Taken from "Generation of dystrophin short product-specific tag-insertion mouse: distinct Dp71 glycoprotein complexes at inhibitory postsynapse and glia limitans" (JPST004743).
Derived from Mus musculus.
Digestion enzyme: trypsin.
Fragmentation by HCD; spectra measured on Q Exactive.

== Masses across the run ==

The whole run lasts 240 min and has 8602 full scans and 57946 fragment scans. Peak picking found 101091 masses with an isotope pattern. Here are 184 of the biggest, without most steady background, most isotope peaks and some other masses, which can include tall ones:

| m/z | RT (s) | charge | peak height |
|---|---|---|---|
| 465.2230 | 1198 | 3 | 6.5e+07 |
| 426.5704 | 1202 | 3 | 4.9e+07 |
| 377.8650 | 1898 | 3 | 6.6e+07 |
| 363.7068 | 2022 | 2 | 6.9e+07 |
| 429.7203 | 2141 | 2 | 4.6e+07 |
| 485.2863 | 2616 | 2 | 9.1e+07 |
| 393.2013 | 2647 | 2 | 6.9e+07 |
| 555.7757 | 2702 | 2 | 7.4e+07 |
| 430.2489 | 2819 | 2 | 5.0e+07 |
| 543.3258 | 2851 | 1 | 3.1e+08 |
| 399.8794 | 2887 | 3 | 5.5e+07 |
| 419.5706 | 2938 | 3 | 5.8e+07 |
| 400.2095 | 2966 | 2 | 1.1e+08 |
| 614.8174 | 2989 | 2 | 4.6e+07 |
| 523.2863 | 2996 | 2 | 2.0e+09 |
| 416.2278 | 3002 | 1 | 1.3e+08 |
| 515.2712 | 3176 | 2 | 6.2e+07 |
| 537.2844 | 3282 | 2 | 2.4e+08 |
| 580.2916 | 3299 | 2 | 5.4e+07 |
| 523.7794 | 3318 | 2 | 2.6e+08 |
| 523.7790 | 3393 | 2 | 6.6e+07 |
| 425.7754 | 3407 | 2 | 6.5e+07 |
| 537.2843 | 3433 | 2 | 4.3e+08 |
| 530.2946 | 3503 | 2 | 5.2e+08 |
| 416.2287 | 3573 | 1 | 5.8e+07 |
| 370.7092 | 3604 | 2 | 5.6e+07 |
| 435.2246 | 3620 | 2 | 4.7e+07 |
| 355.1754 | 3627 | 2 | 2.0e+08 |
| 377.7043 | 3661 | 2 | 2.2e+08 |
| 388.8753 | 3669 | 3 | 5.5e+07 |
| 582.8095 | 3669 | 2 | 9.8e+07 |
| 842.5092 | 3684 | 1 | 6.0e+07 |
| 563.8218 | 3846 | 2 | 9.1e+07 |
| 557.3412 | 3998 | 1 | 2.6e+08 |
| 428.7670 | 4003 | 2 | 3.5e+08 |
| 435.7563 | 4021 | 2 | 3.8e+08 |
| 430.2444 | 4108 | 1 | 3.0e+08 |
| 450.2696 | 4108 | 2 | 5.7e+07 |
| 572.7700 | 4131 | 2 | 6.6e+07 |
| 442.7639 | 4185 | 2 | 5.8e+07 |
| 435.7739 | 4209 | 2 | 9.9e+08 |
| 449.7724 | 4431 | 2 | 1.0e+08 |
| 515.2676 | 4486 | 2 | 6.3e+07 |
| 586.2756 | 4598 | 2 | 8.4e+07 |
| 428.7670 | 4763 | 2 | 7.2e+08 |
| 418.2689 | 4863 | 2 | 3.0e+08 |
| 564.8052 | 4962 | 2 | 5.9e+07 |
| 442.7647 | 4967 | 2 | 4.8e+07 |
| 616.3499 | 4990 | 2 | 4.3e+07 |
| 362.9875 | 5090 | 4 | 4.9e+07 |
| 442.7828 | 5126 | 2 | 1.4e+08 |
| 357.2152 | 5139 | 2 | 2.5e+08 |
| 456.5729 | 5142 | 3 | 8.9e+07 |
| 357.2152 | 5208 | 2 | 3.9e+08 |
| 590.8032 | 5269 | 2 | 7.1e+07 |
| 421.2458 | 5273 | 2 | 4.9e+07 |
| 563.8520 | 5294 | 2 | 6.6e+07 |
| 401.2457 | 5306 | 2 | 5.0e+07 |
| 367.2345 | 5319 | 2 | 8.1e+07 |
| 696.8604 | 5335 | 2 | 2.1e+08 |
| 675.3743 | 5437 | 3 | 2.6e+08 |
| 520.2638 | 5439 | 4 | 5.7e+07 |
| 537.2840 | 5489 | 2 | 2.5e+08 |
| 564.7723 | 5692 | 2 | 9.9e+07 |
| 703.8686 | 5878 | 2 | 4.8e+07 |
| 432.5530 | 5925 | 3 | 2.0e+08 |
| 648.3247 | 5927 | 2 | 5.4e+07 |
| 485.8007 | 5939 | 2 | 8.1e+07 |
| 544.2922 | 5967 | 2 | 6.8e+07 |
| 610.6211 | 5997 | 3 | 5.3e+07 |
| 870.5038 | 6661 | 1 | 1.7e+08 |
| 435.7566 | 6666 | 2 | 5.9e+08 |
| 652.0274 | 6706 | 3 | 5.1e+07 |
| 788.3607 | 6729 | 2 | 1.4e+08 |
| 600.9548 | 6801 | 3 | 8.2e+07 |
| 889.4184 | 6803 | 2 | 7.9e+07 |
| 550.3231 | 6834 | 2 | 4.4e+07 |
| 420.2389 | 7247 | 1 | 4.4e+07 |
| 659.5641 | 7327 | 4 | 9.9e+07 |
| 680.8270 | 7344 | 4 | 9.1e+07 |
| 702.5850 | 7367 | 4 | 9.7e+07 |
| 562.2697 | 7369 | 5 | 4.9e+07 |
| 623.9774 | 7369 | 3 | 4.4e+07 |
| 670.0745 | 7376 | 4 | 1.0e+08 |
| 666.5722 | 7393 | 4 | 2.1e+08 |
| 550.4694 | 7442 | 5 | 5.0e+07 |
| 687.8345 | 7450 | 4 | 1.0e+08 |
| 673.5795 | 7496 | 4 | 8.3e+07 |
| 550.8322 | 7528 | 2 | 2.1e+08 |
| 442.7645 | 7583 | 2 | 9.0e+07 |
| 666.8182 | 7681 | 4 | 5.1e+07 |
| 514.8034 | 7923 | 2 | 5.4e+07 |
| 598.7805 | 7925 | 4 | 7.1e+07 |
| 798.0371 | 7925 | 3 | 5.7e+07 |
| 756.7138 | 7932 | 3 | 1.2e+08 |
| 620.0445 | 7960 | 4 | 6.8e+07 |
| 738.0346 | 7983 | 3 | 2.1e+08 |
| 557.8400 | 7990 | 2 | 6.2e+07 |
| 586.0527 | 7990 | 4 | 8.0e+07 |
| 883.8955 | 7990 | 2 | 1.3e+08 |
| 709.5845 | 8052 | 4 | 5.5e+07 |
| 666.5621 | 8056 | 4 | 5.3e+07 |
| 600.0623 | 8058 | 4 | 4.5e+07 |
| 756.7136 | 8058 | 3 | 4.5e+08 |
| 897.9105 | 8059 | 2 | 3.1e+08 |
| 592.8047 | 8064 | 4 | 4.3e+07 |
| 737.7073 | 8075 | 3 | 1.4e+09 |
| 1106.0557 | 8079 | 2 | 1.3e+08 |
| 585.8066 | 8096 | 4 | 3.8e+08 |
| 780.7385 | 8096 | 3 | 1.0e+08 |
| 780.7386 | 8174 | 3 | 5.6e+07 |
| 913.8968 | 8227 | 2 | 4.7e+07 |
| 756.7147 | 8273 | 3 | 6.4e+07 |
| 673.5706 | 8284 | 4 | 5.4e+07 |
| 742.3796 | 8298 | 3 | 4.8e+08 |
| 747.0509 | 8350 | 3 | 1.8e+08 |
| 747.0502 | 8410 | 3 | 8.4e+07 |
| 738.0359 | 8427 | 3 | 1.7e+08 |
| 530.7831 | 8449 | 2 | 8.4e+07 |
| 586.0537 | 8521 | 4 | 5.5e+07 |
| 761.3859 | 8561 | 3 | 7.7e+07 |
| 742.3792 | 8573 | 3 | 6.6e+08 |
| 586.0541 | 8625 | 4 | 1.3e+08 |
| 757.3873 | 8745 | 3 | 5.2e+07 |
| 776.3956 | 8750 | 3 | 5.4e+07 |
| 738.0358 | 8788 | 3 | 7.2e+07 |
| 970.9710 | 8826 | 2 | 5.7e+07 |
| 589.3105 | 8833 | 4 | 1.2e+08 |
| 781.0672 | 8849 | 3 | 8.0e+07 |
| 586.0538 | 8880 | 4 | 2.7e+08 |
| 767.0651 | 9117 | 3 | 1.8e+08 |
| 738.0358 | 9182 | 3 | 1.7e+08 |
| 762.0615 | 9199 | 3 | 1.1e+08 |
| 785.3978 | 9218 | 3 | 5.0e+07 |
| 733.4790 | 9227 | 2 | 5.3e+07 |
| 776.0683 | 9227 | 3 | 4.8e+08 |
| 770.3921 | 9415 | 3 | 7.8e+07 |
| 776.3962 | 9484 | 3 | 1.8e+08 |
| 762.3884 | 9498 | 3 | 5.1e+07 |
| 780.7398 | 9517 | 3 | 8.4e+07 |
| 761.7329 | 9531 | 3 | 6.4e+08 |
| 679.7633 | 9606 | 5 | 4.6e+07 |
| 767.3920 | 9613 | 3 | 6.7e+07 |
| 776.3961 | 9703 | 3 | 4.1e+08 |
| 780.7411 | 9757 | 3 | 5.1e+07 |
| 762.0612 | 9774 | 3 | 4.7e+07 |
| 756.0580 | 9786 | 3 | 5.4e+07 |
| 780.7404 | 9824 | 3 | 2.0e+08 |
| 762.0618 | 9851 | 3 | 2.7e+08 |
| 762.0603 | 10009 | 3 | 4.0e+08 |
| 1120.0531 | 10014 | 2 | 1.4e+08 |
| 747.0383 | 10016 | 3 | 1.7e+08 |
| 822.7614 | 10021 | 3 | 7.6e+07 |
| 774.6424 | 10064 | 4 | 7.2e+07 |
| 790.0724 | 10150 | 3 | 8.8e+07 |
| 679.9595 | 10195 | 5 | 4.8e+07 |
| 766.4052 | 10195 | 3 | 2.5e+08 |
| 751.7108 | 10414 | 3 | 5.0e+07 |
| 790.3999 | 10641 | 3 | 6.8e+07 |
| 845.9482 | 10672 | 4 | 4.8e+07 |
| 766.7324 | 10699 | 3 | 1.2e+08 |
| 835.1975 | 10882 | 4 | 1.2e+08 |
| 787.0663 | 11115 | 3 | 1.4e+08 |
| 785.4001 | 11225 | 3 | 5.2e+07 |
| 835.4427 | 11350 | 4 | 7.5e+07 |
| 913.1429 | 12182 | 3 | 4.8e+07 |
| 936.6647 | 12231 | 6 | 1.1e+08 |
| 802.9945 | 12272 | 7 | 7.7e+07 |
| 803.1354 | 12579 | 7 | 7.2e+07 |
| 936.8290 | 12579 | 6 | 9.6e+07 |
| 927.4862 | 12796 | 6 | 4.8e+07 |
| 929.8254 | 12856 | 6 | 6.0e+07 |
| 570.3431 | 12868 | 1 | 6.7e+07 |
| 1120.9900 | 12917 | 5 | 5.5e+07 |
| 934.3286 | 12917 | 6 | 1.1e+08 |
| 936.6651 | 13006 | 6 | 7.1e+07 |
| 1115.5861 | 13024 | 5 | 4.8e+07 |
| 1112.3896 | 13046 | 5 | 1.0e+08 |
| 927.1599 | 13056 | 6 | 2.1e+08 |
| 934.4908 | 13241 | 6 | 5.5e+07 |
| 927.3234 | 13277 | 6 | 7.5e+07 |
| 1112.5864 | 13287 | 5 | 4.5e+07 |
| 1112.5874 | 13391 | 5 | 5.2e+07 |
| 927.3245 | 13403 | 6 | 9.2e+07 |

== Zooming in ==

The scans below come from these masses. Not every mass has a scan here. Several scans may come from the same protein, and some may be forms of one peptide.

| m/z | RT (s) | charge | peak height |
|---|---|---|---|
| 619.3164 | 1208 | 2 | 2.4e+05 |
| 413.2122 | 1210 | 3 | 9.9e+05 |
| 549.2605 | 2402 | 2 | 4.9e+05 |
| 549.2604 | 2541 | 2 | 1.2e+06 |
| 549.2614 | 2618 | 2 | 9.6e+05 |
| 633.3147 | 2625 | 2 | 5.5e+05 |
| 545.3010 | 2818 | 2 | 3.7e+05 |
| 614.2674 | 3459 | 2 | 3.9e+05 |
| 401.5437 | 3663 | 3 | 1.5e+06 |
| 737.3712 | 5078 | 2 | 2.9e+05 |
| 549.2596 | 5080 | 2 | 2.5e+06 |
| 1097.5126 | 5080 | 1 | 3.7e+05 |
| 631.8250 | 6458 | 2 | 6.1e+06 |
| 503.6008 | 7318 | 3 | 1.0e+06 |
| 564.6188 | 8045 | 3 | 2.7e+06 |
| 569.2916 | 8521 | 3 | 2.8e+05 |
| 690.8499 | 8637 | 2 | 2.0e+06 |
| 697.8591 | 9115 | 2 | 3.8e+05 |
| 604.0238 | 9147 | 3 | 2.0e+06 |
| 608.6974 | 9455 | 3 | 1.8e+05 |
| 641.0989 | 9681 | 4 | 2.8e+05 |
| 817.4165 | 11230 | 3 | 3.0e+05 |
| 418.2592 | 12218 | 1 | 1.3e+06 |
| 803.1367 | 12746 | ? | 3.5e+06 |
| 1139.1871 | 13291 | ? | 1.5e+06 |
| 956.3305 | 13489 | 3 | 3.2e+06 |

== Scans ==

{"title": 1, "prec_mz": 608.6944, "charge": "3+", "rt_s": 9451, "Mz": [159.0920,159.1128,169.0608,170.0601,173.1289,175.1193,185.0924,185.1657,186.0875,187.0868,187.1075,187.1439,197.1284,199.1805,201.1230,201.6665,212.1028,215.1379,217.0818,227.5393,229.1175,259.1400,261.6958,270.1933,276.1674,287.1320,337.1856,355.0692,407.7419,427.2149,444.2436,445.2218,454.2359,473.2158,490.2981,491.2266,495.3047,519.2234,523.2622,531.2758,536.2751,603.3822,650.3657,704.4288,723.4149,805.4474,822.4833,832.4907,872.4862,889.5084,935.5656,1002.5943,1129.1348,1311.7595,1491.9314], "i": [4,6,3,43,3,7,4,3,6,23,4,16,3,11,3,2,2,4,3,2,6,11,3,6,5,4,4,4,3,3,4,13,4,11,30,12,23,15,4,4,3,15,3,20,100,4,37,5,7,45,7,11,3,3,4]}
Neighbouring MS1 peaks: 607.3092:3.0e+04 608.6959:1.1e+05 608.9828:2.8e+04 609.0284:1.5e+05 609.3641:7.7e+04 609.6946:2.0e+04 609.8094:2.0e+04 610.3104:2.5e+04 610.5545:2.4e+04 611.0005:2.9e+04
Annotation:
- 276.1674: y2+
- 490.2981: y4+
- 603.3822: y5+
- 704.4288: y6+
- 832.4907: y7+
- 889.5084: y8+
- 1002.5943: y9+
- 270.1933: b2+
- 495.3047: b5+
- 723.4149: b7+
- 822.4833: b8+
- 935.5656: b9+
- 259.1400: y2-NH3+
- 407.7419: y7-H2O++
- 872.4862: y8-NH3+
- 1311.7595: y12-H2O+
- 175.1193: b3-H2O++
- 805.4474: b8-NH3+
- 173.1289: internal IS-CO
- 186.0875: internal GQ
- 187.1439: internal TI-CO
- 197.1284: internal TI-H2O
- 201.1230: internal IS
- 215.1379: internal TI
- 229.1175: internal ID
- 444.2436: internal QTIT
ID: RLPGAIDVIGQTITISR(me)
P(correct): 65%
Could also be: none

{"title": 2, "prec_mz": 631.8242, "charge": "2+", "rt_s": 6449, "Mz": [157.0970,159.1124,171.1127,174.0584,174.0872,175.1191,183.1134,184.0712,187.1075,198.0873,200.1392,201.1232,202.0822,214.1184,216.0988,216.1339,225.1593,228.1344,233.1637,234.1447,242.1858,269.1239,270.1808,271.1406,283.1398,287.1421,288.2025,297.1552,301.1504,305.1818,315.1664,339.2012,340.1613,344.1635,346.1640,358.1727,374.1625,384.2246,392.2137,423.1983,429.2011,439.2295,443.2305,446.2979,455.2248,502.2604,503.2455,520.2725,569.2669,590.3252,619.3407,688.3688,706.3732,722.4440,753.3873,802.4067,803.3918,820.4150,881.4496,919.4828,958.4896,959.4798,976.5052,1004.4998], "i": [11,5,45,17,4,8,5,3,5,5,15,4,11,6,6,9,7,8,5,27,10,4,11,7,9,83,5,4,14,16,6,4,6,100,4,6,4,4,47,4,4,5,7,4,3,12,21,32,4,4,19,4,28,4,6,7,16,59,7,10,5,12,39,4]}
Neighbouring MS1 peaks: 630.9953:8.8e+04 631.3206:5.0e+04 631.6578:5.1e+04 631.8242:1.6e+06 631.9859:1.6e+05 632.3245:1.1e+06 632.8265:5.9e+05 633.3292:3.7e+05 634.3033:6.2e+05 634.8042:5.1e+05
Annotation:
- 234.1447: y2+
- 305.1818: y3+
- 392.2137: y4+
- 520.2725: y5+
- 619.3407: y6+
- 706.3732: y7+
- 820.4150: y8+
- 919.4828: y9+
- 976.5052: y10+
- 174.0584: b1+
- 287.1421: b2+
- 344.1635: b3+
- 443.2305: b4+
- 216.1339: y2-H2O+
- 502.2604: y5-H2O+
- 503.2455: y5-NH3+
- 688.3688: y7-H2O+
- 802.4067: y8-H2O+
- 803.3918: y8-NH3+
- 958.4896: y10-H2O+
- 959.4798: y10-NH3+
- 157.0970: internal GV
- 159.1124: internal SV-CO
- 171.1127: internal IG
- 174.0872: internal NS-CO
- 184.0712: internal NS-H2O
- 187.1075: internal SV
- 198.0873: internal QS-H2O
- 200.1392: internal VQ-CO
- 202.0822: internal NS
- 214.1184: internal VN
- 216.0988: internal QS
- 228.1344: internal VQ
- 270.1808: internal IGV
- 271.1406: internal GVN
- 283.1398: internal VNS-H2O
- 297.1552: internal SVQ-H2O
- 301.1504: internal VNS
- 315.1664: internal SVQ
- 358.1727: internal GVNS
- 384.2246: internal IGVN
ID: (ac)-MIGVNSVQSASK
P(correct): 99%
Could also be: none

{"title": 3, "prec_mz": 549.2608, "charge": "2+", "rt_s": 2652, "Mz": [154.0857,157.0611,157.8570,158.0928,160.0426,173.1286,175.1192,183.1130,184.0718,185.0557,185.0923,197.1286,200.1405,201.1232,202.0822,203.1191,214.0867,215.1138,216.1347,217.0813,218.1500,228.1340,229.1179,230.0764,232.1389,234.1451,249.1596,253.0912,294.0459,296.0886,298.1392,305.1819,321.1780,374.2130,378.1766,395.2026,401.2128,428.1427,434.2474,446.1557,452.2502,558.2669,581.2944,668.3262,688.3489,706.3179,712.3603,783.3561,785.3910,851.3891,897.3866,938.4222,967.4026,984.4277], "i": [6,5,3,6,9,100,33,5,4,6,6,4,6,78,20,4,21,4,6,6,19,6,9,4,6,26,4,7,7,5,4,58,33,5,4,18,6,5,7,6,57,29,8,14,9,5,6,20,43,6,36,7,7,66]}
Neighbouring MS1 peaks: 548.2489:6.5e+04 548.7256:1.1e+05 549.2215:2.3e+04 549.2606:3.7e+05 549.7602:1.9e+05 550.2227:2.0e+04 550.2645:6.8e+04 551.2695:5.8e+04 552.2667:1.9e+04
Annotation:
- 218.1500: y2+
- 305.1819: y3+
- 452.2502: y4+
- 581.2944: y5+
- 668.3262: y6+
- 783.3561: y7+
- 897.3866: y8+
- 984.4277: y9+
- 201.1232: b2+
- 200.1405: y2-H2O+
- 967.4026: y9-NH3+
- 183.1130: b2-H2O+
- 298.1392: b3-NH3+
- 173.1286: a2+
- 184.0718: internal SN-H2O
- 202.0822: internal SN
- 217.0813: internal SE
- 230.0764: internal NS(fo)
ID: ISNS(fo)SEFSAK
P(correct): 90%
Could also be: none

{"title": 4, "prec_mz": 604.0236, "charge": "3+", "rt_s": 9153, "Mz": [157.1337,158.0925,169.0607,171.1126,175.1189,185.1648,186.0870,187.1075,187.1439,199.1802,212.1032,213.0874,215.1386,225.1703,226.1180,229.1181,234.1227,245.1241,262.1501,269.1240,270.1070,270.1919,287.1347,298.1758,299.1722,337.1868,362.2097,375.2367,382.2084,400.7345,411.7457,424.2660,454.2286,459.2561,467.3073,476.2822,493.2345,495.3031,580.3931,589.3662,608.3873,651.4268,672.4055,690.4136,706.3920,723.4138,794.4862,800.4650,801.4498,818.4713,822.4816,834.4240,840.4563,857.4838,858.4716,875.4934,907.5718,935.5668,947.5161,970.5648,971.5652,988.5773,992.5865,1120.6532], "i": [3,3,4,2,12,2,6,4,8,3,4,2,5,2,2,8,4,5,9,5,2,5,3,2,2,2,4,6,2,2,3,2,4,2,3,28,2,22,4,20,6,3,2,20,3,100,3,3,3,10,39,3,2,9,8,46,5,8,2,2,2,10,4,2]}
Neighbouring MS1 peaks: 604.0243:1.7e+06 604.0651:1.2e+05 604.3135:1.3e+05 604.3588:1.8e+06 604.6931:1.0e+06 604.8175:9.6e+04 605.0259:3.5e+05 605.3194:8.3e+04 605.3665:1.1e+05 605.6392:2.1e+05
Annotation:
- 175.1189: y1+
- 262.1501: y2+
- 375.2367: y3+
- 476.2822: y4+
- 589.3662: y5+
- 690.4136: y6+
- 818.4713: y7+
- 875.4934: y8+
- 988.5773: y9+
- 270.1919: b2+
- 424.2660: b4+
- 495.3031: b5+
- 608.3873: b6+
- 723.4138: b7+
- 362.2097: b7++
- 822.4816: b8+
- 411.7457: b8++
- 935.5668: b9+
- 992.5865: b10+
- 1120.6532: b11+
- 158.0925: y1-NH3+
- 245.1241: y2-NH3+
- 459.2561: y4-NH3+
- 672.4055: y6-H2O+
- 800.4650: y7-H2O+
- 801.4498: y7-NH3+
- 400.7345: y7-H2O++
- 857.4838: y8-H2O+
- 858.4716: y8-NH3+
- 970.5648: y9-H2O+
- 706.3920: b7-NH3+
- 467.3073: a5+
- 580.3931: a6+
- 794.4862: a8+
- 907.5718: a9+
- 171.1126: internal IG
- 186.0870: internal GQ
- 187.1439: internal TI-CO
- 215.1386: internal TI
- 226.1180: internal PGA
- 229.1181: internal ID
- 269.1240: internal GQT-H2O
- 287.1347: internal GQT
- 299.1722: internal IGQ
- 454.2286: internal PGAID
- 971.5652: y9-H2O+ iso1
ID: RLPGAIDVIGQTITISR
P(correct): 99%
Could also be: none

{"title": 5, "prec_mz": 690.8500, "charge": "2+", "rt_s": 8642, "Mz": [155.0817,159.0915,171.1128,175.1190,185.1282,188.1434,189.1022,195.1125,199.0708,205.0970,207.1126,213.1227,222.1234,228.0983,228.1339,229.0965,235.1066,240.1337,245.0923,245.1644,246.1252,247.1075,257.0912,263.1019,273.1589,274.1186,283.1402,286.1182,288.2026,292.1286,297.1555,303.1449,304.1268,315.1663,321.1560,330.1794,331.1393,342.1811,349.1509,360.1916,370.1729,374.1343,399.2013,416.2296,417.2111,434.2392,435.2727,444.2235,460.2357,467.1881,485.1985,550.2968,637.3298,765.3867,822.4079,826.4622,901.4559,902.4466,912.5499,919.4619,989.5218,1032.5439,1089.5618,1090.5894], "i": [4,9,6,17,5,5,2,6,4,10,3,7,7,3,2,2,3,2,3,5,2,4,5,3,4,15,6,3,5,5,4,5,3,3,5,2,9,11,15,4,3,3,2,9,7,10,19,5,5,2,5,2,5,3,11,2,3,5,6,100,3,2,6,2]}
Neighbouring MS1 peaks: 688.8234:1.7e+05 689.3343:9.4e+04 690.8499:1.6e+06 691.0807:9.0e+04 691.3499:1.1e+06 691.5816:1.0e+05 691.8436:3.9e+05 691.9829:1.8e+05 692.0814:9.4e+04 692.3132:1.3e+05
Annotation:
- 175.1190: y1+
- 288.2026: y2+
- 435.2727: y3+
- 550.2968: y4+
- 637.3298: y5+
- 765.3867: y6+
- 822.4079: y7+
- 919.4619: y8+
- 460.2357: y8++
- 1032.5439: y9+
- 1089.5618: y10+
- 292.1286: b3+
- 349.1509: b4+
- 901.4559: y8-H2O+
- 274.1186: b3-H2O+
- 331.1393: b4-H2O+
- 444.2235: b5-H2O+
- 321.1560: a4+
- 155.0817: internal PG
- 171.1128: internal GL
- 205.0970: internal FG
- 207.1126: internal SF-CO
- 235.1066: internal SF
- 263.1019: internal DF
- 283.1402: internal PGQ
- 370.1729: internal PGQS
- 485.1985: internal PGQSD
ID: GSFGLPGQSDFLR
P(correct): 99%
Could also be: none

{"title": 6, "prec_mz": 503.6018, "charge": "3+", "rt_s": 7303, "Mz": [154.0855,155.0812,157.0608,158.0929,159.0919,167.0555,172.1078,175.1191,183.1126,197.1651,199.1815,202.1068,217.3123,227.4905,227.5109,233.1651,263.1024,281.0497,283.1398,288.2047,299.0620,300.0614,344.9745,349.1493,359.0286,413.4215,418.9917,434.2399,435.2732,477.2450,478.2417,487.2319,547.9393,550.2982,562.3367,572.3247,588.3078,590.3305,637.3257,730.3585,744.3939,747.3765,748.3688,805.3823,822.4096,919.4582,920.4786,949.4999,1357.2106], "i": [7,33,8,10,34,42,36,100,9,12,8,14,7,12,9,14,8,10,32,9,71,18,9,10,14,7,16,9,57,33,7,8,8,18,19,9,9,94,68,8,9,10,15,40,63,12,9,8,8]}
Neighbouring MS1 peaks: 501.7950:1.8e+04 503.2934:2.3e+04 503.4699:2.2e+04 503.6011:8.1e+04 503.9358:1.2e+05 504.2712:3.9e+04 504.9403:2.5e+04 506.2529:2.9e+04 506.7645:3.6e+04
Compared with scan 5, the neutral mass is about 128.10 Da heavier. Recurring here: that scan's y1+, y2+, y3+, y4+, y5+, y7+ and y8+. Moved by the same mass: that scan's b4+ to 477.2450 (b5+ here).
Annotation:
- 175.1191: y1+
- 288.2047: y2+
- 435.2732: y3+
- 550.2982: y4+
- 637.3257: y5+
- 822.4096: y7+
- 919.4582: y8+
- 477.2450: b5+
- 590.3305: b6+
- 744.3939: b8+
- 158.0929: y1-NH3+
- 747.3765: y6-H2O+
- 748.3688: y6-NH3+
- 805.3823: y7-NH3+
- 572.3247: b6-H2O+
- 562.3367: a6+
- 155.0812: internal PG
- 263.1024: internal DF
- 283.1398: internal PGQ
- 349.1493: internal GSFG
ID: KGSFGLPGQSDFLR
P(correct): 99%
Could also be: none

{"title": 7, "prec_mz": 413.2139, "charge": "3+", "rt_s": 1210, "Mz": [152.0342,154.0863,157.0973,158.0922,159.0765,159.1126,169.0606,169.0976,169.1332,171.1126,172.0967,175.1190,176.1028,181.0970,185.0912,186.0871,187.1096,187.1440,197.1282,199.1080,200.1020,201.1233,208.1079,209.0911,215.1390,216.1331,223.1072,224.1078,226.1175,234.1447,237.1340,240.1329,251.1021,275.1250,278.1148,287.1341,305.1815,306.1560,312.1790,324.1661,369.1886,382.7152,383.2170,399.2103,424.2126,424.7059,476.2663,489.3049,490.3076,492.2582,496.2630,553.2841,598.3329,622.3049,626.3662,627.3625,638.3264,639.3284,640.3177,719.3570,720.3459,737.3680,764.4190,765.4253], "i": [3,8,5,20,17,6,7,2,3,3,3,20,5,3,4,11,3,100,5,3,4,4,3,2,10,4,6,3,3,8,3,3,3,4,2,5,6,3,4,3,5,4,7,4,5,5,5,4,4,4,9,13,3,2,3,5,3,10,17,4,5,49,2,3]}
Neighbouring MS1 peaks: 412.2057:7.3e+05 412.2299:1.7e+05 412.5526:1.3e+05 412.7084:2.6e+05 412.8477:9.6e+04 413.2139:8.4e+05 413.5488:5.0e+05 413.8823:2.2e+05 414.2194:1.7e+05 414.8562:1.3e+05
Annotation:
- 175.1190: y1+
- 312.1790: y2+
- 399.2103: y3+
- 496.2630: y4+
- 553.2841: y5+
- 640.3177: y6+
- 737.3680: y7+
- 369.1886: y7++
- 215.1390: b2+
- 158.0922: y1-NH3+
- 622.3049: y6-H2O+
- 719.3570: y7-H2O+
- 720.3459: y7-NH3+
- 424.2126: y8-H2O++
- 424.7059: y8-NH3++
- 197.1282: b2-H2O+
- 187.1440: a2+
- 157.0973: internal PS-CO
- 159.0765: internal SA
- 185.0912: internal PS
- 200.1020: internal AQ
- 201.1233: internal IS
- 226.1175: internal QP
- 287.1341: internal SAQ
ID: TISAQPSGPSHR
P(correct): 99%
Could also be: none

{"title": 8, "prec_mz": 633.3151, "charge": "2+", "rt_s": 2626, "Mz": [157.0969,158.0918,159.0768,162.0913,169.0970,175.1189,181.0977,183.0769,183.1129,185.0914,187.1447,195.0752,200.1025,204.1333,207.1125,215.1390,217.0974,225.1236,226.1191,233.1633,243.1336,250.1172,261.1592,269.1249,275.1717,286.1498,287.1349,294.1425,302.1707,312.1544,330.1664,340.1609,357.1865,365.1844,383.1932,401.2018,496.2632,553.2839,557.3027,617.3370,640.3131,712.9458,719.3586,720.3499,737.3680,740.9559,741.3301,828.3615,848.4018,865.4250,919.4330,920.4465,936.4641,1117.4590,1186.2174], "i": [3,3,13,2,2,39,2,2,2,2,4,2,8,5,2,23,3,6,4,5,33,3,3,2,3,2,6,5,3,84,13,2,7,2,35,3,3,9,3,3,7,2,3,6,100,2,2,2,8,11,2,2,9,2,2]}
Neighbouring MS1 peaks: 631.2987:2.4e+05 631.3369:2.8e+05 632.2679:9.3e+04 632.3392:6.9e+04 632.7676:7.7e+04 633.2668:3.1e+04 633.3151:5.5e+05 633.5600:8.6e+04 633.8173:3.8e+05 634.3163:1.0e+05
Against scan 7, this peptide measures about 28.00 Da heavier. Shared peaks include that scan's y1+, y4+, y5+, y6+ and y7+. Shifted by that mass: that scan's b2+ to 243.1336.
Annotation:
- 175.1189: y1+
- 496.2632: y4+
- 553.2839: y5+
- 640.3131: y6+
- 737.3680: y7+
- 865.4250: y8+
- 936.4641: y9+
- 243.1336: b2+
- 330.1664: b3+
- 401.2018: b4+
- 158.0918: y1-NH3+
- 719.3586: y7-H2O+
- 848.4018: y8-NH3+
- 919.4330: y9-NH3+
- 225.1236: b2-H2O+
- 312.1544: b3-H2O+
- 383.1932: b4-H2O+
- 215.1390: a2+
- 302.1707: a3+
- 157.0969: internal PS-CO
- 159.0768: internal SA
- 185.0914: internal PS
- 200.1025: internal AQ
- 226.1191: internal QP
- 269.1249: internal SAQ-H2O
- 287.1349: internal SAQ
ID: (fo)-TISAQPSGPSHR
P(correct): 90%
Could also be: none

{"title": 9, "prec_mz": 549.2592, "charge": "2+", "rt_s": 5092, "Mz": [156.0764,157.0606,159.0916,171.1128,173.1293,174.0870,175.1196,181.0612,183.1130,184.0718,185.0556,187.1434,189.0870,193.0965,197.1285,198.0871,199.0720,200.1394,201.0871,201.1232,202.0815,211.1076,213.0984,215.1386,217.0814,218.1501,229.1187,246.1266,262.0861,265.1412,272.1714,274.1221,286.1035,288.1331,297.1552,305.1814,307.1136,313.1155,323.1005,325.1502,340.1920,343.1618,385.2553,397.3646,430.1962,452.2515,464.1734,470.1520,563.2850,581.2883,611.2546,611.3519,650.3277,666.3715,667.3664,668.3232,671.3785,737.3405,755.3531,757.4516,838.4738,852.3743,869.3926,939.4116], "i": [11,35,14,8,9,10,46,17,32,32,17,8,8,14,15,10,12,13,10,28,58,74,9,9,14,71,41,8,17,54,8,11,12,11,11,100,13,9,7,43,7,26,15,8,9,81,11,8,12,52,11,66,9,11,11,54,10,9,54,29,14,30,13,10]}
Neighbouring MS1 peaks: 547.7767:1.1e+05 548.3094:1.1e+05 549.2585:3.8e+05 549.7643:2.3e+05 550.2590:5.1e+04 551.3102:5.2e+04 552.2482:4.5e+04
Same precursor as scan 3, but 41 min later. A modification may sit on another residue here, which would move the fragments between the two sites. Shared peaks include scan 3's y2+, y3+, y4+, y5+ and y6+.
Annotation:
- 218.1501: y2+
- 305.1814: y3+
- 452.2515: y4+
- 581.2883: y5+
- 668.3232: y6+
- 755.3531: y7+
- 869.3926: y8+
- 229.1187: b2+
- 343.1618: b3+
- 430.1962: b4+
- 200.1394: y2-H2O+
- 563.2850: y5-H2O+
- 737.3405: y7-H2O+
- 852.3743: y8-NH3+
- 939.4116: y9-NH3+
- 211.1076: b2-H2O+
- 325.1502: b3-H2O+
- 201.1232: a2+
- 174.0870: internal SN-CO
- 184.0718: internal SN-H2O
- 189.0870: internal SE-CO
- 199.0720: internal SE-H2O
- 202.0815: internal SN
- 217.0814: internal SE
ID: (fo)-ISNSSEFSAK
P(correct): 90%
Could also be: none

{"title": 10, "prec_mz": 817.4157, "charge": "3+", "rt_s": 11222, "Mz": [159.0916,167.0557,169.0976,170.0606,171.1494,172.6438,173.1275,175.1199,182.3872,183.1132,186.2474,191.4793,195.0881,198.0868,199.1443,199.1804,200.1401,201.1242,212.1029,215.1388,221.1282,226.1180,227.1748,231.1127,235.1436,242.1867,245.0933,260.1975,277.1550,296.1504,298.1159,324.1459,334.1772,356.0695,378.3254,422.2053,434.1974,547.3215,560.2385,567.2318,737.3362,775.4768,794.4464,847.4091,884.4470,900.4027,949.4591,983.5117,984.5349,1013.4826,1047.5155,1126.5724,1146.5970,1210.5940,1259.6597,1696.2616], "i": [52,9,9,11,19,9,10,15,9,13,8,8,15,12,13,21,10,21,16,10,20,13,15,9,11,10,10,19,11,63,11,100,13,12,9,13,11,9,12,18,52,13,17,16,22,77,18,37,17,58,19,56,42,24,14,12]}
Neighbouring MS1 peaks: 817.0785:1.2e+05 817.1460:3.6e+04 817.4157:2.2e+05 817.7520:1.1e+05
Annotation:
- 422.2053: y3+
- 847.4091: y7+
- 1047.5155: y9+
- 1210.5940: y10+
- 324.1459: b2+
- 567.2318: b4+
- 737.3362: b6+
- 900.4027: b7+
- 1013.4826: b8+
- 1126.5724: b9+
- 1146.5970: y10-CH4SO+
- 434.1974: b3-H2O+
- 296.1504: a2+
- 173.1275: internal VT-CO
- 183.1132: internal VT-H2O
- 199.1804: internal LI-CO
- 201.1242: internal VT
- 227.1748: internal LI
- 277.1550: internal YL
- 334.1772: internal LGY
- 159.0916: immonium W
ID: HWQDLGYLIIYVTGRPDM(ox)QK picked at isotope +1
P(correct): 99%
Could also be: none

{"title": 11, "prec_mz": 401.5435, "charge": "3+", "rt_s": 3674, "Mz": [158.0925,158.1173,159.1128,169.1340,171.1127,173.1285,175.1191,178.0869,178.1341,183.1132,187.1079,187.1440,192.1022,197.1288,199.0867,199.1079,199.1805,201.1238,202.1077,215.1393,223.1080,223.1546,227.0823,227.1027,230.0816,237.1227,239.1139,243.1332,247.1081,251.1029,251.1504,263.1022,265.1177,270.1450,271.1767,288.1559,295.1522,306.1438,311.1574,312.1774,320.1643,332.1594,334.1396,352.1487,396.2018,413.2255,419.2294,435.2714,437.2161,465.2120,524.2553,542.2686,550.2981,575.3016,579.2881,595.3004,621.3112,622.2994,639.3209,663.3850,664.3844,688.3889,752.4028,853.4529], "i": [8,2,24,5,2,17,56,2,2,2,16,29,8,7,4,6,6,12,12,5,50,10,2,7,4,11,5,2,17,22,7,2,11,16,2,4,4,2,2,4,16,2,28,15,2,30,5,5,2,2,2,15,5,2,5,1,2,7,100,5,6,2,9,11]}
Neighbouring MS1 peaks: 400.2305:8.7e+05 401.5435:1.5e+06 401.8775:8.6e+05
Annotation:
- 175.1191: y1+
- 312.1774: y2+
- 413.2255: y3+
- 542.2686: y4+
- 639.3209: y5+
- 320.1643: y5++
- 752.4028: y6+
- 853.4529: y7+
- 187.1079: b2+
- 158.0925: y1-NH3+
- 295.1522: y2-NH3+
- 396.2018: y3-NH3+
- 524.2553: y4-H2O+
- 621.3112: y5-H2O+
- 622.2994: y5-NH3+
- 311.1574: y5-H2O++
- 332.1594: b3-H2O+
- 159.1128: a2+
- 187.1440: internal TI-CO
- 197.1288: internal TI-H2O
- 199.1079: internal PE-CO
- 215.1393: internal TI
- 223.1080: internal SY-CO
- 227.1027: internal PE
- 237.1227: internal YT-CO
- 239.1139: internal TH
- 247.1081: internal YT-H2O
- 251.1029: internal SY
- 265.1177: internal YT
- 334.1396: internal SYT-H2O
- 352.1487: internal SYT
- 465.2120: internal PETH
ID: VSYTIPETHR
P(correct): 99%
Could also be: none

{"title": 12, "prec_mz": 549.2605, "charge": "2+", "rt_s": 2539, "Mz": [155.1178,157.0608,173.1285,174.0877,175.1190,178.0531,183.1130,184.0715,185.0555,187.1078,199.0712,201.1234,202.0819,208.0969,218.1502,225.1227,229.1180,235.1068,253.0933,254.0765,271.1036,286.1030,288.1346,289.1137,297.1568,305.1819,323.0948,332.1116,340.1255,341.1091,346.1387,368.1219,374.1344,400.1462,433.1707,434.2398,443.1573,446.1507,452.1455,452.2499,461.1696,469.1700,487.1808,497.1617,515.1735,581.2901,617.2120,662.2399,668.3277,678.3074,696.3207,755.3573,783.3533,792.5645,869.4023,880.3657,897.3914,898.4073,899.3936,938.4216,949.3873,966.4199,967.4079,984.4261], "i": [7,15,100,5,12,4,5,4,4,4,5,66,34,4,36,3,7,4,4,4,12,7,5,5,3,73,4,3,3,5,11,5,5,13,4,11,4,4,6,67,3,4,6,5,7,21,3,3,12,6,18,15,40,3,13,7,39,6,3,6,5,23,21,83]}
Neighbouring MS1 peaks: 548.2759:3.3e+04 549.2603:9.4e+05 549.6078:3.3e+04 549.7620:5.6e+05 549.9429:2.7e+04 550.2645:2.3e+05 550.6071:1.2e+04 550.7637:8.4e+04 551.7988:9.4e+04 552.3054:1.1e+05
The same precursor as scan 3, but 2 min earlier. A modification may sit on another residue here, which would move the fragments between the two sites. Recurring here: that scan's b2+, y2+, y3+, y4+, y5+, y7+, y8+ and y9+.
Annotation:
- 218.1502: y2+
- 305.1819: y3+
- 452.2499: y4+
- 581.2901: y5+
- 696.3207: y6+
- 783.3533: y7+
- 897.3914: y8+
- 984.4261: y9+
- 201.1234: b2+
- 880.3657: b8+
- 434.2398: y4-H2O+
- 678.3074: y6-H2O+
- 966.4199: y9-H2O+
- 967.4079: y9-NH3+
- 183.1130: b2-H2O+
- 297.1568: b3-H2O+
- 173.1285: a2+
- 174.0877: internal SN-CO
- 184.0715: internal SN-H2O
- 202.0819: internal SN
- 235.1068: internal FS
- 271.1036: internal SNS-H2O
- 289.1137: internal SNS
- 332.1116: internal SS(fo)E
- 446.1507: internal NSS(fo)E
ID: ISNSS(fo)EFSAK
P(correct): 80%
Could also be: ISNS(fo)SEFSAK [10%]

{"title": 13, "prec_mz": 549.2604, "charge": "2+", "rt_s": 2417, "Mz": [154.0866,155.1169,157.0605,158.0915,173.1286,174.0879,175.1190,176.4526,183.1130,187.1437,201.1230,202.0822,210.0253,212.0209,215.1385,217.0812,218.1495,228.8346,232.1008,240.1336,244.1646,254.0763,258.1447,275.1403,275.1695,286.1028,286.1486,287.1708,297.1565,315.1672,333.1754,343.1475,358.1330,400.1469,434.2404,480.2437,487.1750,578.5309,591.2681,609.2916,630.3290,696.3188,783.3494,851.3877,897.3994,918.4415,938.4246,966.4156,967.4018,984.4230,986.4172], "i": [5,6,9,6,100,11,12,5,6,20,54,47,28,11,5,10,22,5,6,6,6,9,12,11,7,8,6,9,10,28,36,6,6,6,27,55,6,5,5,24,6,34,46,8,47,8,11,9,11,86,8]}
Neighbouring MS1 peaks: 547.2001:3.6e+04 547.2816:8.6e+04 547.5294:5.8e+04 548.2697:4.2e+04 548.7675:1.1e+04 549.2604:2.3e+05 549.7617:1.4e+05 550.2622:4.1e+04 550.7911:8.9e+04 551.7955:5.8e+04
Same precursor as scan 3, but 4 min earlier. A modification may sit on another residue here, which would move the fragments between the two sites. The peaks in common include scan 3's b2+, y2+, y7+, y8+ and y9+.
Annotation:
- 218.1495: y2+
- 333.1754: y3+
- 480.2437: y4+
- 609.2916: y5+
- 696.3188: y6+
- 783.3494: y7+
- 897.3994: y8+
- 984.4230: y9+
- 201.1230: b2+
- 315.1672: b3+
- 966.4156: y9-H2O+
- 967.4018: y9-NH3+
- 183.1130: b2-H2O+
- 297.1565: b3-H2O+
- 173.1286: a2+
- 287.1708: a3+
- 174.0879: internal SN-CO
- 202.0822: internal SN
- 217.0812: internal SE
ID: ISNSSEFS(fo)AK
P(correct): 90%
Could also be: none

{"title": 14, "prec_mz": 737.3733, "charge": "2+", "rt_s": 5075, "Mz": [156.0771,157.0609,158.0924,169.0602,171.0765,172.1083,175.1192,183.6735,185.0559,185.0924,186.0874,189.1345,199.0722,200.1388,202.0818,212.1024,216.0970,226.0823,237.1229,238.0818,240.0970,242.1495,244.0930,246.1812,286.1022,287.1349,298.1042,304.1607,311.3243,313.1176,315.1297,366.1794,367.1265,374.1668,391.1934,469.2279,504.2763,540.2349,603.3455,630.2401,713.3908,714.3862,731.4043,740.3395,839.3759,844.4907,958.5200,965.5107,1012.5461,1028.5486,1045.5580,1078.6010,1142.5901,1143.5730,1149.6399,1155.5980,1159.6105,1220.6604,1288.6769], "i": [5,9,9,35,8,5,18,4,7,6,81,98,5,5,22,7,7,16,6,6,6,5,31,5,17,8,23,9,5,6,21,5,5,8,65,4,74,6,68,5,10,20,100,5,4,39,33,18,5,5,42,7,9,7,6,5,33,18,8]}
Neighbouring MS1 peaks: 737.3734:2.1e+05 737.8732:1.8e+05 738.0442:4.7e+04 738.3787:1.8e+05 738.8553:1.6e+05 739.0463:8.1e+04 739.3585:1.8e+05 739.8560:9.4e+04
Annotation:
- 175.1192: y1+
- 304.1607: y2+
- 391.1934: y3+
- 504.2763: y4+
- 603.3455: y5+
- 731.4043: y6+
- 844.4907: y7+
- 958.5200: y8+
- 1045.5580: y9+
- 1159.6105: y10+
- 186.0874: b2+
- 315.1297: b3+
- 630.2401: b6+
- 374.1668: y3-NH3+
- 713.3908: y6-H2O+
- 714.3862: y6-NH3+
- 1028.5486: y9-NH3+
- 1142.5901: y10-NH3+
- 169.0602: b2-NH3+
- 298.1042: b3-NH3+
- 158.0924: a2+
- 287.1349: a3+
- 202.0818: internal NS
- 216.0970: internal NE-CO
- 226.0823: internal NE-H2O
- 242.1495: internal IQ
- 244.0930: internal NE
ID: ANENSNIQVLSD(me)R
P(correct): 50%
Could also be: ANENSNIQVLSDR(me) [40%]

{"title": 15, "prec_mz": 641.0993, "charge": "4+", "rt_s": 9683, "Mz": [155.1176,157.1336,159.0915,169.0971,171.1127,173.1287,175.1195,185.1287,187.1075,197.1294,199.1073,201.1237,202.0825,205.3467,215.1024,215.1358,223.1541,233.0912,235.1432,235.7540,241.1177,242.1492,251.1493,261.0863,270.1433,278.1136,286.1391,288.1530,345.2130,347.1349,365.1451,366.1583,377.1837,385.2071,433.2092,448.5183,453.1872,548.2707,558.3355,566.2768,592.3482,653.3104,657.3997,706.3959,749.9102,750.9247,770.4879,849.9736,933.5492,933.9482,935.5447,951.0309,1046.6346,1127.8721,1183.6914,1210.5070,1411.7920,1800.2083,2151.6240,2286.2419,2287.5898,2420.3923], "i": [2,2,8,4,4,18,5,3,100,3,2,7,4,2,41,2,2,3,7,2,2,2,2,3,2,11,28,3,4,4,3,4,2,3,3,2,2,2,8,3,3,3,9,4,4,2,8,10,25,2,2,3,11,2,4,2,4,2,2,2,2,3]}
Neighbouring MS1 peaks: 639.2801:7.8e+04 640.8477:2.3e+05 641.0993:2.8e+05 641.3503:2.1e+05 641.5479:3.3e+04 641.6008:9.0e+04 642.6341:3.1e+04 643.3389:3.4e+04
Annotation:
- 345.2130: y3+
- 558.3355: y5+
- 657.3997: y6+
- 770.4879: y7+
- 933.5492: y8+
- 1046.6346: y9+
- 1183.6914: y10+
- 592.3482: y10++
- 1411.7920: y12+
- 706.3959: y12++
- 749.9102: y13++
- 849.9736: y15++
- 215.1024: b2+
- 286.1391: b3+
- 385.2071: b4+
- 548.2707: b5+
- 187.1075: a2+
- 171.1127: internal VA
- 173.1287: internal SI-CO
- 199.1073: internal PT
- 201.1237: internal SI
- 202.0825: internal NS
- 223.1541: internal HI-CO
- 251.1493: internal HI
- 270.1433: internal SIS-H2O
- 278.1136: internal YN
- 288.1530: internal SIS
- 347.1349: internal YNS-H2O
- 365.1451: internal YNS
- 366.1583: internal PMH
- 377.1837: internal VYN
- 453.1872: internal SPMH
ID: DVAVYNSISLSPMHIYIVGRPTK picked at isotope +1
P(correct): 95%
Could also be: none

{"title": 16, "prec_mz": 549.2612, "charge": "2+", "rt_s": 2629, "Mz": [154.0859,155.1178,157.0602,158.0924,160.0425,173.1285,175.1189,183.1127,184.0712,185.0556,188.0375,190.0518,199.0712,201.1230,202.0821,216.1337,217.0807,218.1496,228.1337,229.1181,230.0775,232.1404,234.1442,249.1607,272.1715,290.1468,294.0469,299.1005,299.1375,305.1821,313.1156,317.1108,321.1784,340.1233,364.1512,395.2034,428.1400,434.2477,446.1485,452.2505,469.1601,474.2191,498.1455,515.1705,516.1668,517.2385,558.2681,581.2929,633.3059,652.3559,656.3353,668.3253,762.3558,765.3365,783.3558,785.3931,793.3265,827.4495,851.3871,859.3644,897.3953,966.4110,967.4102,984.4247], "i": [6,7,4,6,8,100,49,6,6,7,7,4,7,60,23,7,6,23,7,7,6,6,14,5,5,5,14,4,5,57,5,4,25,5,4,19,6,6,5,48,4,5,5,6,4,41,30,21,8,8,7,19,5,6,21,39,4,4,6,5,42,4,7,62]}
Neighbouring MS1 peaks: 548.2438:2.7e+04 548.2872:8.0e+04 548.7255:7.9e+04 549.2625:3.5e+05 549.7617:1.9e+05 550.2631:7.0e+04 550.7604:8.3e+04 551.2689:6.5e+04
The same precursor as scan 3 and at about the same time. The peaks in common include scan 3's y2+, y3+, y4+, y5+, y6+, y7+, y8+ and y9+.
Annotation:
- 218.1496: y2+
- 305.1821: y3+
- 452.2505: y4+
- 581.2929: y5+
- 668.3253: y6+
- 783.3558: y7+
- 897.3953: y8+
- 984.4247: y9+
- 201.1230: b2+
- 765.3365: y7-H2O+
- 966.4110: y9-H2O+
- 183.1127: b2-H2O+
- 173.1285: a2+
- 184.0712: internal SN-H2O
- 199.0712: internal SE-H2O
- 202.0821: internal SN
- 217.0807: internal SE
- 230.0775: internal NS(fo)
- 299.1005: internal SNS(fo)-H2O
- 317.1108: internal SNS(fo)
- 364.1512: internal SEF
- 446.1485: internal NS(fo)SE
ID: ISNS(fo)SEFSAK
P(correct): 90%
Could also be: none

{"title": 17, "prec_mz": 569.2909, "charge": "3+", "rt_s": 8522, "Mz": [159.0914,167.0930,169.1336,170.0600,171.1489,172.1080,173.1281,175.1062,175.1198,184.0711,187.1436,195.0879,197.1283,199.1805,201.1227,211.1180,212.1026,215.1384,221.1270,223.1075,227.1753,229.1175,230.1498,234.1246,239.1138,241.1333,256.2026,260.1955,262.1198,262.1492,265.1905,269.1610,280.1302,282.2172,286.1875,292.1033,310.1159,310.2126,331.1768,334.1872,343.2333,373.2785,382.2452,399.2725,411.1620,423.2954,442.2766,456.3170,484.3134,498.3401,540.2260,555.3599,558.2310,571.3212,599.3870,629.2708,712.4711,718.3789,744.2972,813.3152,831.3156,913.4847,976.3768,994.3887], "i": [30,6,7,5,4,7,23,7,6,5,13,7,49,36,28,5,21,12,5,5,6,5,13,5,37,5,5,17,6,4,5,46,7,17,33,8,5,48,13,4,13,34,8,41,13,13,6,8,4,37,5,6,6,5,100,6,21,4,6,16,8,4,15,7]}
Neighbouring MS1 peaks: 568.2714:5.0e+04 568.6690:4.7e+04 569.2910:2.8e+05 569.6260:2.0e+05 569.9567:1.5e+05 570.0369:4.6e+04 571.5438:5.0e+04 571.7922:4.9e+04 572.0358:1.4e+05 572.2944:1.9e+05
Annotation:
- 286.1875: y2+
- 399.2725: y3+
- 498.3401: y4+
- 599.3870: y5+
- 712.4711: y6+
- 310.1159: b3+
- 411.1620: b4+
- 558.2310: b5+
- 629.2708: b6+
- 744.2972: b7+
- 994.3887: b9+
- 172.1080: y1-NH3+
- 269.1610: y2-NH3+
- 382.2452: y3-NH3+
- 292.1033: b3-H2O+
- 540.2260: b5-H2O+
- 813.3152: b8-H2O+
- 976.3768: b9-H2O+
- 173.1281: internal TV-CO
- 187.1436: internal IT-CO
- 197.1283: internal IT-H2O
- 201.1227: internal TV
- 211.1180: internal HT-CO
- 215.1384: internal IT
- 239.1138: internal HT
- 310.2126: internal VLP
ID: GDHTFADSYITVLPR(me)
P(correct): 85%
Could also be: none

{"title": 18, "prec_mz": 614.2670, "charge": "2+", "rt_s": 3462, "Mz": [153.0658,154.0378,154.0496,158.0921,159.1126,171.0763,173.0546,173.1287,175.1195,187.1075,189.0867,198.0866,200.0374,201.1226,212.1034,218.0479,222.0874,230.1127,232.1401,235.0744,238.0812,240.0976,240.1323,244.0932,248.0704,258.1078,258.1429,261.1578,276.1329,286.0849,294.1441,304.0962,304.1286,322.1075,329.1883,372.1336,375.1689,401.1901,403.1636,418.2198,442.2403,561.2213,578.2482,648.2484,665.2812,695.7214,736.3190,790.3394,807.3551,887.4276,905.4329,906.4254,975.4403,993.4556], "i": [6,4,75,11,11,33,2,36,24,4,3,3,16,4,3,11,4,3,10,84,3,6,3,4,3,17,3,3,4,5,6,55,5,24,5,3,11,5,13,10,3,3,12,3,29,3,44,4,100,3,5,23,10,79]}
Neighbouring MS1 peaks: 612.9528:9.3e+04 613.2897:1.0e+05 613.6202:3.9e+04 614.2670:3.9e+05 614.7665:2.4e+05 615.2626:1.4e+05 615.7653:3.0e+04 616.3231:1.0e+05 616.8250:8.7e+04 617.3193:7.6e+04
Annotation:
- 175.1195: y1+
- 232.1401: y2+
- 418.2198: y3+
- 578.2482: y4+
- 665.2812: y5+
- 736.3190: y6+
- 807.3551: y7+
- 906.4254: y8+
- 993.4556: y9+
- 235.0744: b2+
- 322.1075: b3+
- 158.0921: y1-NH3+
- 401.1901: y3-NH3+
- 561.2213: y4-NH3+
- 648.2484: y5-NH3+
- 975.4403: y9-H2O+
- 171.0763: b2-CH4SO+
- 258.1078: b3-CH4SO+
- 304.0962: b3-H2O+
- 403.1636: b4-H2O+
- 159.1126: internal SV-CO
- 187.1075: internal SV
- 212.1034: internal AAS-H2O
- 230.1127: internal AAS
- 240.1323: internal SVA-H2O
- 248.0704: internal SC(cam)
- 258.1429: internal SVA
ID: SM(ox)SVAASC(cam)WGR
P(correct): 99%
Could also be: none

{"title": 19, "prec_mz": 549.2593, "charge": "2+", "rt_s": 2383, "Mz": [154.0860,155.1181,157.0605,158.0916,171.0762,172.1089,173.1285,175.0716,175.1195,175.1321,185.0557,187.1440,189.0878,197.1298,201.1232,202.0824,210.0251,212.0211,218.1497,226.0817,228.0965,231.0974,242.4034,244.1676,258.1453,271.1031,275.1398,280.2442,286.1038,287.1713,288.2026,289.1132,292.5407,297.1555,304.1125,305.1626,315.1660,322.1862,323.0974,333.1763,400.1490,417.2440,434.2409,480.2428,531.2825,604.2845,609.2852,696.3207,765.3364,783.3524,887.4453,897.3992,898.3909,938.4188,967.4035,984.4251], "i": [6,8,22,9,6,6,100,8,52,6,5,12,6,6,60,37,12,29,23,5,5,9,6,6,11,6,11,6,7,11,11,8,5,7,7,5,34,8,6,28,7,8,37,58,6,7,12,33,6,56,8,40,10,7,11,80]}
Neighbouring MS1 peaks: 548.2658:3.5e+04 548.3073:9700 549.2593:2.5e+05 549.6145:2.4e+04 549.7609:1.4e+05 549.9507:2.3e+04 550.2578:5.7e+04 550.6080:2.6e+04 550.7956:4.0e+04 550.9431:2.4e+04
The same precursor as scan 13. The peaks in common include that scan's y2+, y3+, y4+, y5+, y6+, y7+, y8+ and y9+.
Annotation:
- 218.1497: y2+
- 333.1763: y3+
- 480.2428: y4+
- 609.2852: y5+
- 696.3207: y6+
- 783.3524: y7+
- 897.3992: y8+
- 984.4251: y9+
- 201.1232: b2+
- 315.1660: b3+
- 765.3364: b7+
- 967.4035: y9-NH3+
- 297.1555: b3-H2O+
- 173.1285: a2+
- 287.1713: a3+
- 157.0605: internal SS-H2O
- 175.0716: internal SS
- 202.0824: internal SN
- 271.1031: internal SNS-H2O
- 286.1038: internal SSE-H2O
- 289.1132: internal SNS
- 304.1125: internal SSE
ID: ISNSSEFS(fo)AK
P(correct): 90%
Could also be: none

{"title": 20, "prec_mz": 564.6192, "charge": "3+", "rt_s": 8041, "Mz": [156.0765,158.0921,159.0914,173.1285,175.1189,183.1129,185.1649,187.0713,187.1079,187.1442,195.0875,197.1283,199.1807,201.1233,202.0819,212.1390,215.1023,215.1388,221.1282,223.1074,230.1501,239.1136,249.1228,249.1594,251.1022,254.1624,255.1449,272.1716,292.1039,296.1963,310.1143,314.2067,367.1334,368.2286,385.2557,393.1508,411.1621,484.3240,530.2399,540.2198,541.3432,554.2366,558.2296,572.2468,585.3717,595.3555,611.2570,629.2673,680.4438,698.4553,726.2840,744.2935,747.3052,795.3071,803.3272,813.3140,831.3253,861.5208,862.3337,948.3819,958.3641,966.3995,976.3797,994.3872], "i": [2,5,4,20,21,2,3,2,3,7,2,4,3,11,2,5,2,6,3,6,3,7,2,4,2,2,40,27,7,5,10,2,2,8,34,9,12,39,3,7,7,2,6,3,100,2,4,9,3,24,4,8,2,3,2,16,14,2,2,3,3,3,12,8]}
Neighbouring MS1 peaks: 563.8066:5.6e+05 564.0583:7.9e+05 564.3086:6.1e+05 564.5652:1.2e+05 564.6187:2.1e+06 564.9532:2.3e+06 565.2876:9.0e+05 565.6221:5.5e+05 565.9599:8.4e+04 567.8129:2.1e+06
Relative to scan 17, this peptide measures about 14.02 Da lighter. Shared peaks include that scan's b3+, b4+, b5+, b6+, b7+ and b9+. Moved by the same mass: that scan's y2+ to 272.1716, y3+ to 385.2557, y4+ to 484.3240, y5+ to 585.3717, y6+ to 698.4553.
Annotation:
- 175.1189: y1+
- 272.1716: y2+
- 385.2557: y3+
- 484.3240: y4+
- 585.3717: y5+
- 698.4553: y6+
- 861.5208: y7+
- 310.1143: b3+
- 411.1621: b4+
- 558.2296: b5+
- 629.2673: b6+
- 744.2935: b7+
- 831.3253: b8+
- 994.3872: b9+
- 554.2366: b10++
- 158.0921: y1-NH3+
- 254.1624: y2-H2O+
- 255.1449: y2-NH3+
- 368.2286: y3-NH3+
- 680.4438: y6-H2O+
- 292.1039: b3-H2O+
- 393.1508: b4-H2O+
- 540.2198: b5-H2O+
- 611.2570: b6-H2O+
- 726.2840: b7-H2O+
- 813.3140: b8-H2O+
- 976.3797: b9-H2O+
- 803.3272: a8+
- 966.3995: a9+
- 173.1285: internal TV-CO
- 183.1129: internal TV-H2O
- 187.0713: internal AD
- 187.1442: internal IT-CO
- 197.1283: internal IT-H2O
- 201.1233: internal TV
- 215.1388: internal IT
- 221.1282: internal TF-CO
- 223.1074: internal SY-CO
- 239.1136: internal HT
- 249.1228: internal TF
- 251.1022: internal SY
- 296.1963: internal ITV-H2O
- 314.2067: internal ITV
ID: GDHTFADSYITVLPR
P(correct): 99%
Could also be: none

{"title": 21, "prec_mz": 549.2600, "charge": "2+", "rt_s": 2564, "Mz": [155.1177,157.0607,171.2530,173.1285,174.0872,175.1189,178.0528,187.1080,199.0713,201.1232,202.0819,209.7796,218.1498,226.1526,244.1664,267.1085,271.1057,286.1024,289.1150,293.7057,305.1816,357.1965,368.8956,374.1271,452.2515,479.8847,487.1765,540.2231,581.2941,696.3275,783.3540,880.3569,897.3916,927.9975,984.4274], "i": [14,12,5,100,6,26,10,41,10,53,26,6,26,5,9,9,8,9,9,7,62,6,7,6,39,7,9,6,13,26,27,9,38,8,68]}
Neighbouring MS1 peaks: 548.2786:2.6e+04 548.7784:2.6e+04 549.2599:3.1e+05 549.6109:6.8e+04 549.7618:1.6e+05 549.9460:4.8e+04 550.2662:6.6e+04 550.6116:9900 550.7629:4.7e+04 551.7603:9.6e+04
Same precursor as scan 13, but 2 min later. A modification may sit on another residue here, which would move the fragments between the two sites. Shared peaks include scan 13's b2+, y2+, y6+, y7+, y8+ and y9+.
Annotation:
- 218.1498: y2+
- 305.1816: y3+
- 452.2515: y4+
- 581.2941: y5+
- 696.3275: y6+
- 783.3540: y7+
- 897.3916: y8+
- 984.4274: y9+
- 201.1232: b2+
- 880.3569: b8+
- 173.1285: a2+
- 174.0872: internal SN-CO
- 202.0819: internal SN
- 271.1057: internal SNS-H2O
- 289.1150: internal SNS
ID: ISNSS(fo)EFSAK
P(correct): 85%
Could also be: none

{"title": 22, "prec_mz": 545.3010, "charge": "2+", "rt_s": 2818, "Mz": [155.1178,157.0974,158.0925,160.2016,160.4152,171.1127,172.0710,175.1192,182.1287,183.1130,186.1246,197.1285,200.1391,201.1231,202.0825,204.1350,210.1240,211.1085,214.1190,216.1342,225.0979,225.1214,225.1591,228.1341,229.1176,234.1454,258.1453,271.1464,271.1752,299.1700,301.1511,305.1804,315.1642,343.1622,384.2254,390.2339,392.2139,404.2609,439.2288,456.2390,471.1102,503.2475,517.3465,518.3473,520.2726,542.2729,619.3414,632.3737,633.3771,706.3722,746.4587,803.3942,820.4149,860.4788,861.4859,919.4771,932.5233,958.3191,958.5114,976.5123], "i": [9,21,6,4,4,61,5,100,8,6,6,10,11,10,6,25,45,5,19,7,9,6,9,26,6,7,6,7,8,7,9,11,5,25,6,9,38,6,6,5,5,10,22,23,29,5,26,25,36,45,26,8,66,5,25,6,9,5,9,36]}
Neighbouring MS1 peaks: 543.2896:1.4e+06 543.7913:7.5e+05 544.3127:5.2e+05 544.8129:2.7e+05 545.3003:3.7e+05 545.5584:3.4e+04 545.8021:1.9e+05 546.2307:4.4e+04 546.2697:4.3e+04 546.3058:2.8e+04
Against scan 2, the neutral mass is about 173.05 Da lighter. The peaks in common include scan 2's y3+, y4+, y5+, y6+, y7+, y8+, y9+ and y10+. Moved by the same mass: that scan's b3+ to 171.1127 (b2+ here).
Annotation:
- 234.1454: y2+
- 305.1804: y3+
- 392.2139: y4+
- 520.2726: y5+
- 619.3414: y6+
- 706.3722: y7+
- 820.4149: y8+
- 919.4771: y9+
- 976.5123: y10+
- 171.1127: b2+
- 384.2254: b4+
- 216.1342: y2-H2O+
- 503.2475: y5-NH3+
- 803.3942: y8-NH3+
- 301.1511: internal VNS
- 315.1642: internal SVQ
ID: IGVNSVQSASK
P(correct): 99%
Could also be: none

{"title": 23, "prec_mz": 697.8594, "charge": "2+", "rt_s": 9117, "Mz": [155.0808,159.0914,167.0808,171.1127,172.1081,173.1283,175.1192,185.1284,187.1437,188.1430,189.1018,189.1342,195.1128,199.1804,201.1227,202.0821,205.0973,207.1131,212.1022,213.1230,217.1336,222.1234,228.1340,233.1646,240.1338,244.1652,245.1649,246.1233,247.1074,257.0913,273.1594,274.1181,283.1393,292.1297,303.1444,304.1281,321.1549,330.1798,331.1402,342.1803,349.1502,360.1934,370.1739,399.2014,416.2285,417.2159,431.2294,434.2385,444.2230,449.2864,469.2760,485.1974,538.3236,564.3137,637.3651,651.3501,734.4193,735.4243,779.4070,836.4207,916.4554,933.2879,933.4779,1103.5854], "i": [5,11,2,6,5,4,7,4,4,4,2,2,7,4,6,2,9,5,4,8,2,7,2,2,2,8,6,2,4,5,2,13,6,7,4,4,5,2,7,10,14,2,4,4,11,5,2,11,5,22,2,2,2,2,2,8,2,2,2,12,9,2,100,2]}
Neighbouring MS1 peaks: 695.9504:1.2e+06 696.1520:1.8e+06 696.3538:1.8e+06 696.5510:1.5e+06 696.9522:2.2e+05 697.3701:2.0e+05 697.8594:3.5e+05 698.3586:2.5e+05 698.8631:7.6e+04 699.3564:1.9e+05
Compared with scan 5, the neutral mass is about 14.02 Da heavier. The peaks in common include that scan's b3+ and b4+. Shifted by that mass: scan 5's y1+ to 189.1342, y3+ to 449.2864, y4+ to 564.3137, y5+ to 651.3501, y6+ to 779.4070.
Annotation:
- 189.1342: y1+
- 449.2864: y3+
- 564.3137: y4+
- 651.3501: y5+
- 779.4070: y6+
- 836.4207: y7+
- 933.4779: y8+
- 1103.5854: y10+
- 292.1297: b3+
- 349.1502: b4+
- 172.1081: y1-NH3+
- 916.4554: y8-NH3+
- 274.1181: b3-H2O+
- 331.1402: b4-H2O+
- 444.2230: b5-H2O+
- 321.1549: a4+
- 155.0808: internal PG
- 171.1127: internal GL
- 205.0973: internal FG
- 283.1393: internal PGQ
- 370.1739: internal PGQS
- 485.1974: internal PGQSD
ID: GSFGLPGQSDFLR(me)
P(correct): 85%
Could also be: none

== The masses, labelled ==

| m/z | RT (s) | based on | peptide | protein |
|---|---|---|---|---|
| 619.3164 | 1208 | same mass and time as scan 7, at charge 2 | TISAQPSGPSHR | Pitpnm2 |
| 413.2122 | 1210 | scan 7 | TISAQPSGPSHR | Pitpnm2 |
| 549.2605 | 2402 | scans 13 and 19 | ISNSSEFS(fo)AK | Psd3 |
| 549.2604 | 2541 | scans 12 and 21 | ISNSS(fo)EFSAK | Psd3 |
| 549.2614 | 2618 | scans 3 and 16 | ISNS(fo)SEFSAK | Psd3 |
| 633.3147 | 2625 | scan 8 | (fo)-TISAQPSGPSHR | Pitpnm2 |
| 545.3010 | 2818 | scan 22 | IGVNSVQSASK | Psd3 |
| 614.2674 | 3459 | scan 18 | SM(ox)SVAASC(cam)WGR | Pitpnm2 |
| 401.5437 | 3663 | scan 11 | VSYTIPETHR | Pitpnm2 |
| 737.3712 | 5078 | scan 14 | ANENSNIQVLSD(me)R (site uncertain) | Fip1l1 |
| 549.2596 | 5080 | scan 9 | (fo)-ISNSSEFSAK | Psd3 |
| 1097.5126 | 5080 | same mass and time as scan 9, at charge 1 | (fo)-ISNSSEFSAK | Psd3 |
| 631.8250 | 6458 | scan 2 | (ac)-MIGVNSVQSASK | Psd3 |
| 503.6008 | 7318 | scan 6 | KGSFGLPGQSDFLR | Pitpnm2 |
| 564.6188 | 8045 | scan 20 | GDHTFADSYITVLPR | Pitpnm2 |
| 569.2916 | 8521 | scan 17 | GDHTFADSYITVLPR(me) | Pitpnm2 |
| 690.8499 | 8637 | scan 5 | GSFGLPGQSDFLR | Pitpnm2 |
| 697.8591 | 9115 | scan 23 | GSFGLPGQSDFLR(me) | Pitpnm2 |
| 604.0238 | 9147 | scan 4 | RLPGAIDVIGQTITISR | Fip1l1 |
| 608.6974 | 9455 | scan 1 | RLPGAIDVIGQTITISR(me) (uncertain) | Fip1l1, if the peptide is right |
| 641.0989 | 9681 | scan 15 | DVAVYNSISLSPMHIYIVGRPTK picked at isotope +1 | Pitpnm2 |
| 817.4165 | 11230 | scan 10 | HWQDLGYLIIYVTGRPDM(ox)QK picked at isotope +1 | Pitpnm2 |
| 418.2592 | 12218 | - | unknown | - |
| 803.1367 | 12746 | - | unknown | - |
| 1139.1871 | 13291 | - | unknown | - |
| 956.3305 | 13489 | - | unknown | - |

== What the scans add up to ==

- Scans 2, 3, 9, 12, 13, 16, 19, 21 and 22: 3 peptides of Pleckstrin and Sec7 domain containing 3 (Psd3, Q8C0E9). These scans cover residues 1-12 and 41-50 of its 390 residues.
- Scans 4 and 14: 2 peptides of Pre-mRNA 3'-end-processing factor FIP1 (Fip1l1, Q9D824). These scans cover residues 285-301 and 308-320 of its 581 residues. Scan 1 may belong here too.
- Scans 5, 6, 7, 8, 10, 11, 15, 17, 18, 20 and 23: 8 peptides of Membrane-associated phosphatidylinositol transfer protein 2 (Pitpnm2, Q6ZPQ6). These scans cover residues 1052-1061, 1075-1089, 1125-1144, 1199-1221, 1261-1274, 1282-1293 and 1310-1320 of its 1335 residues.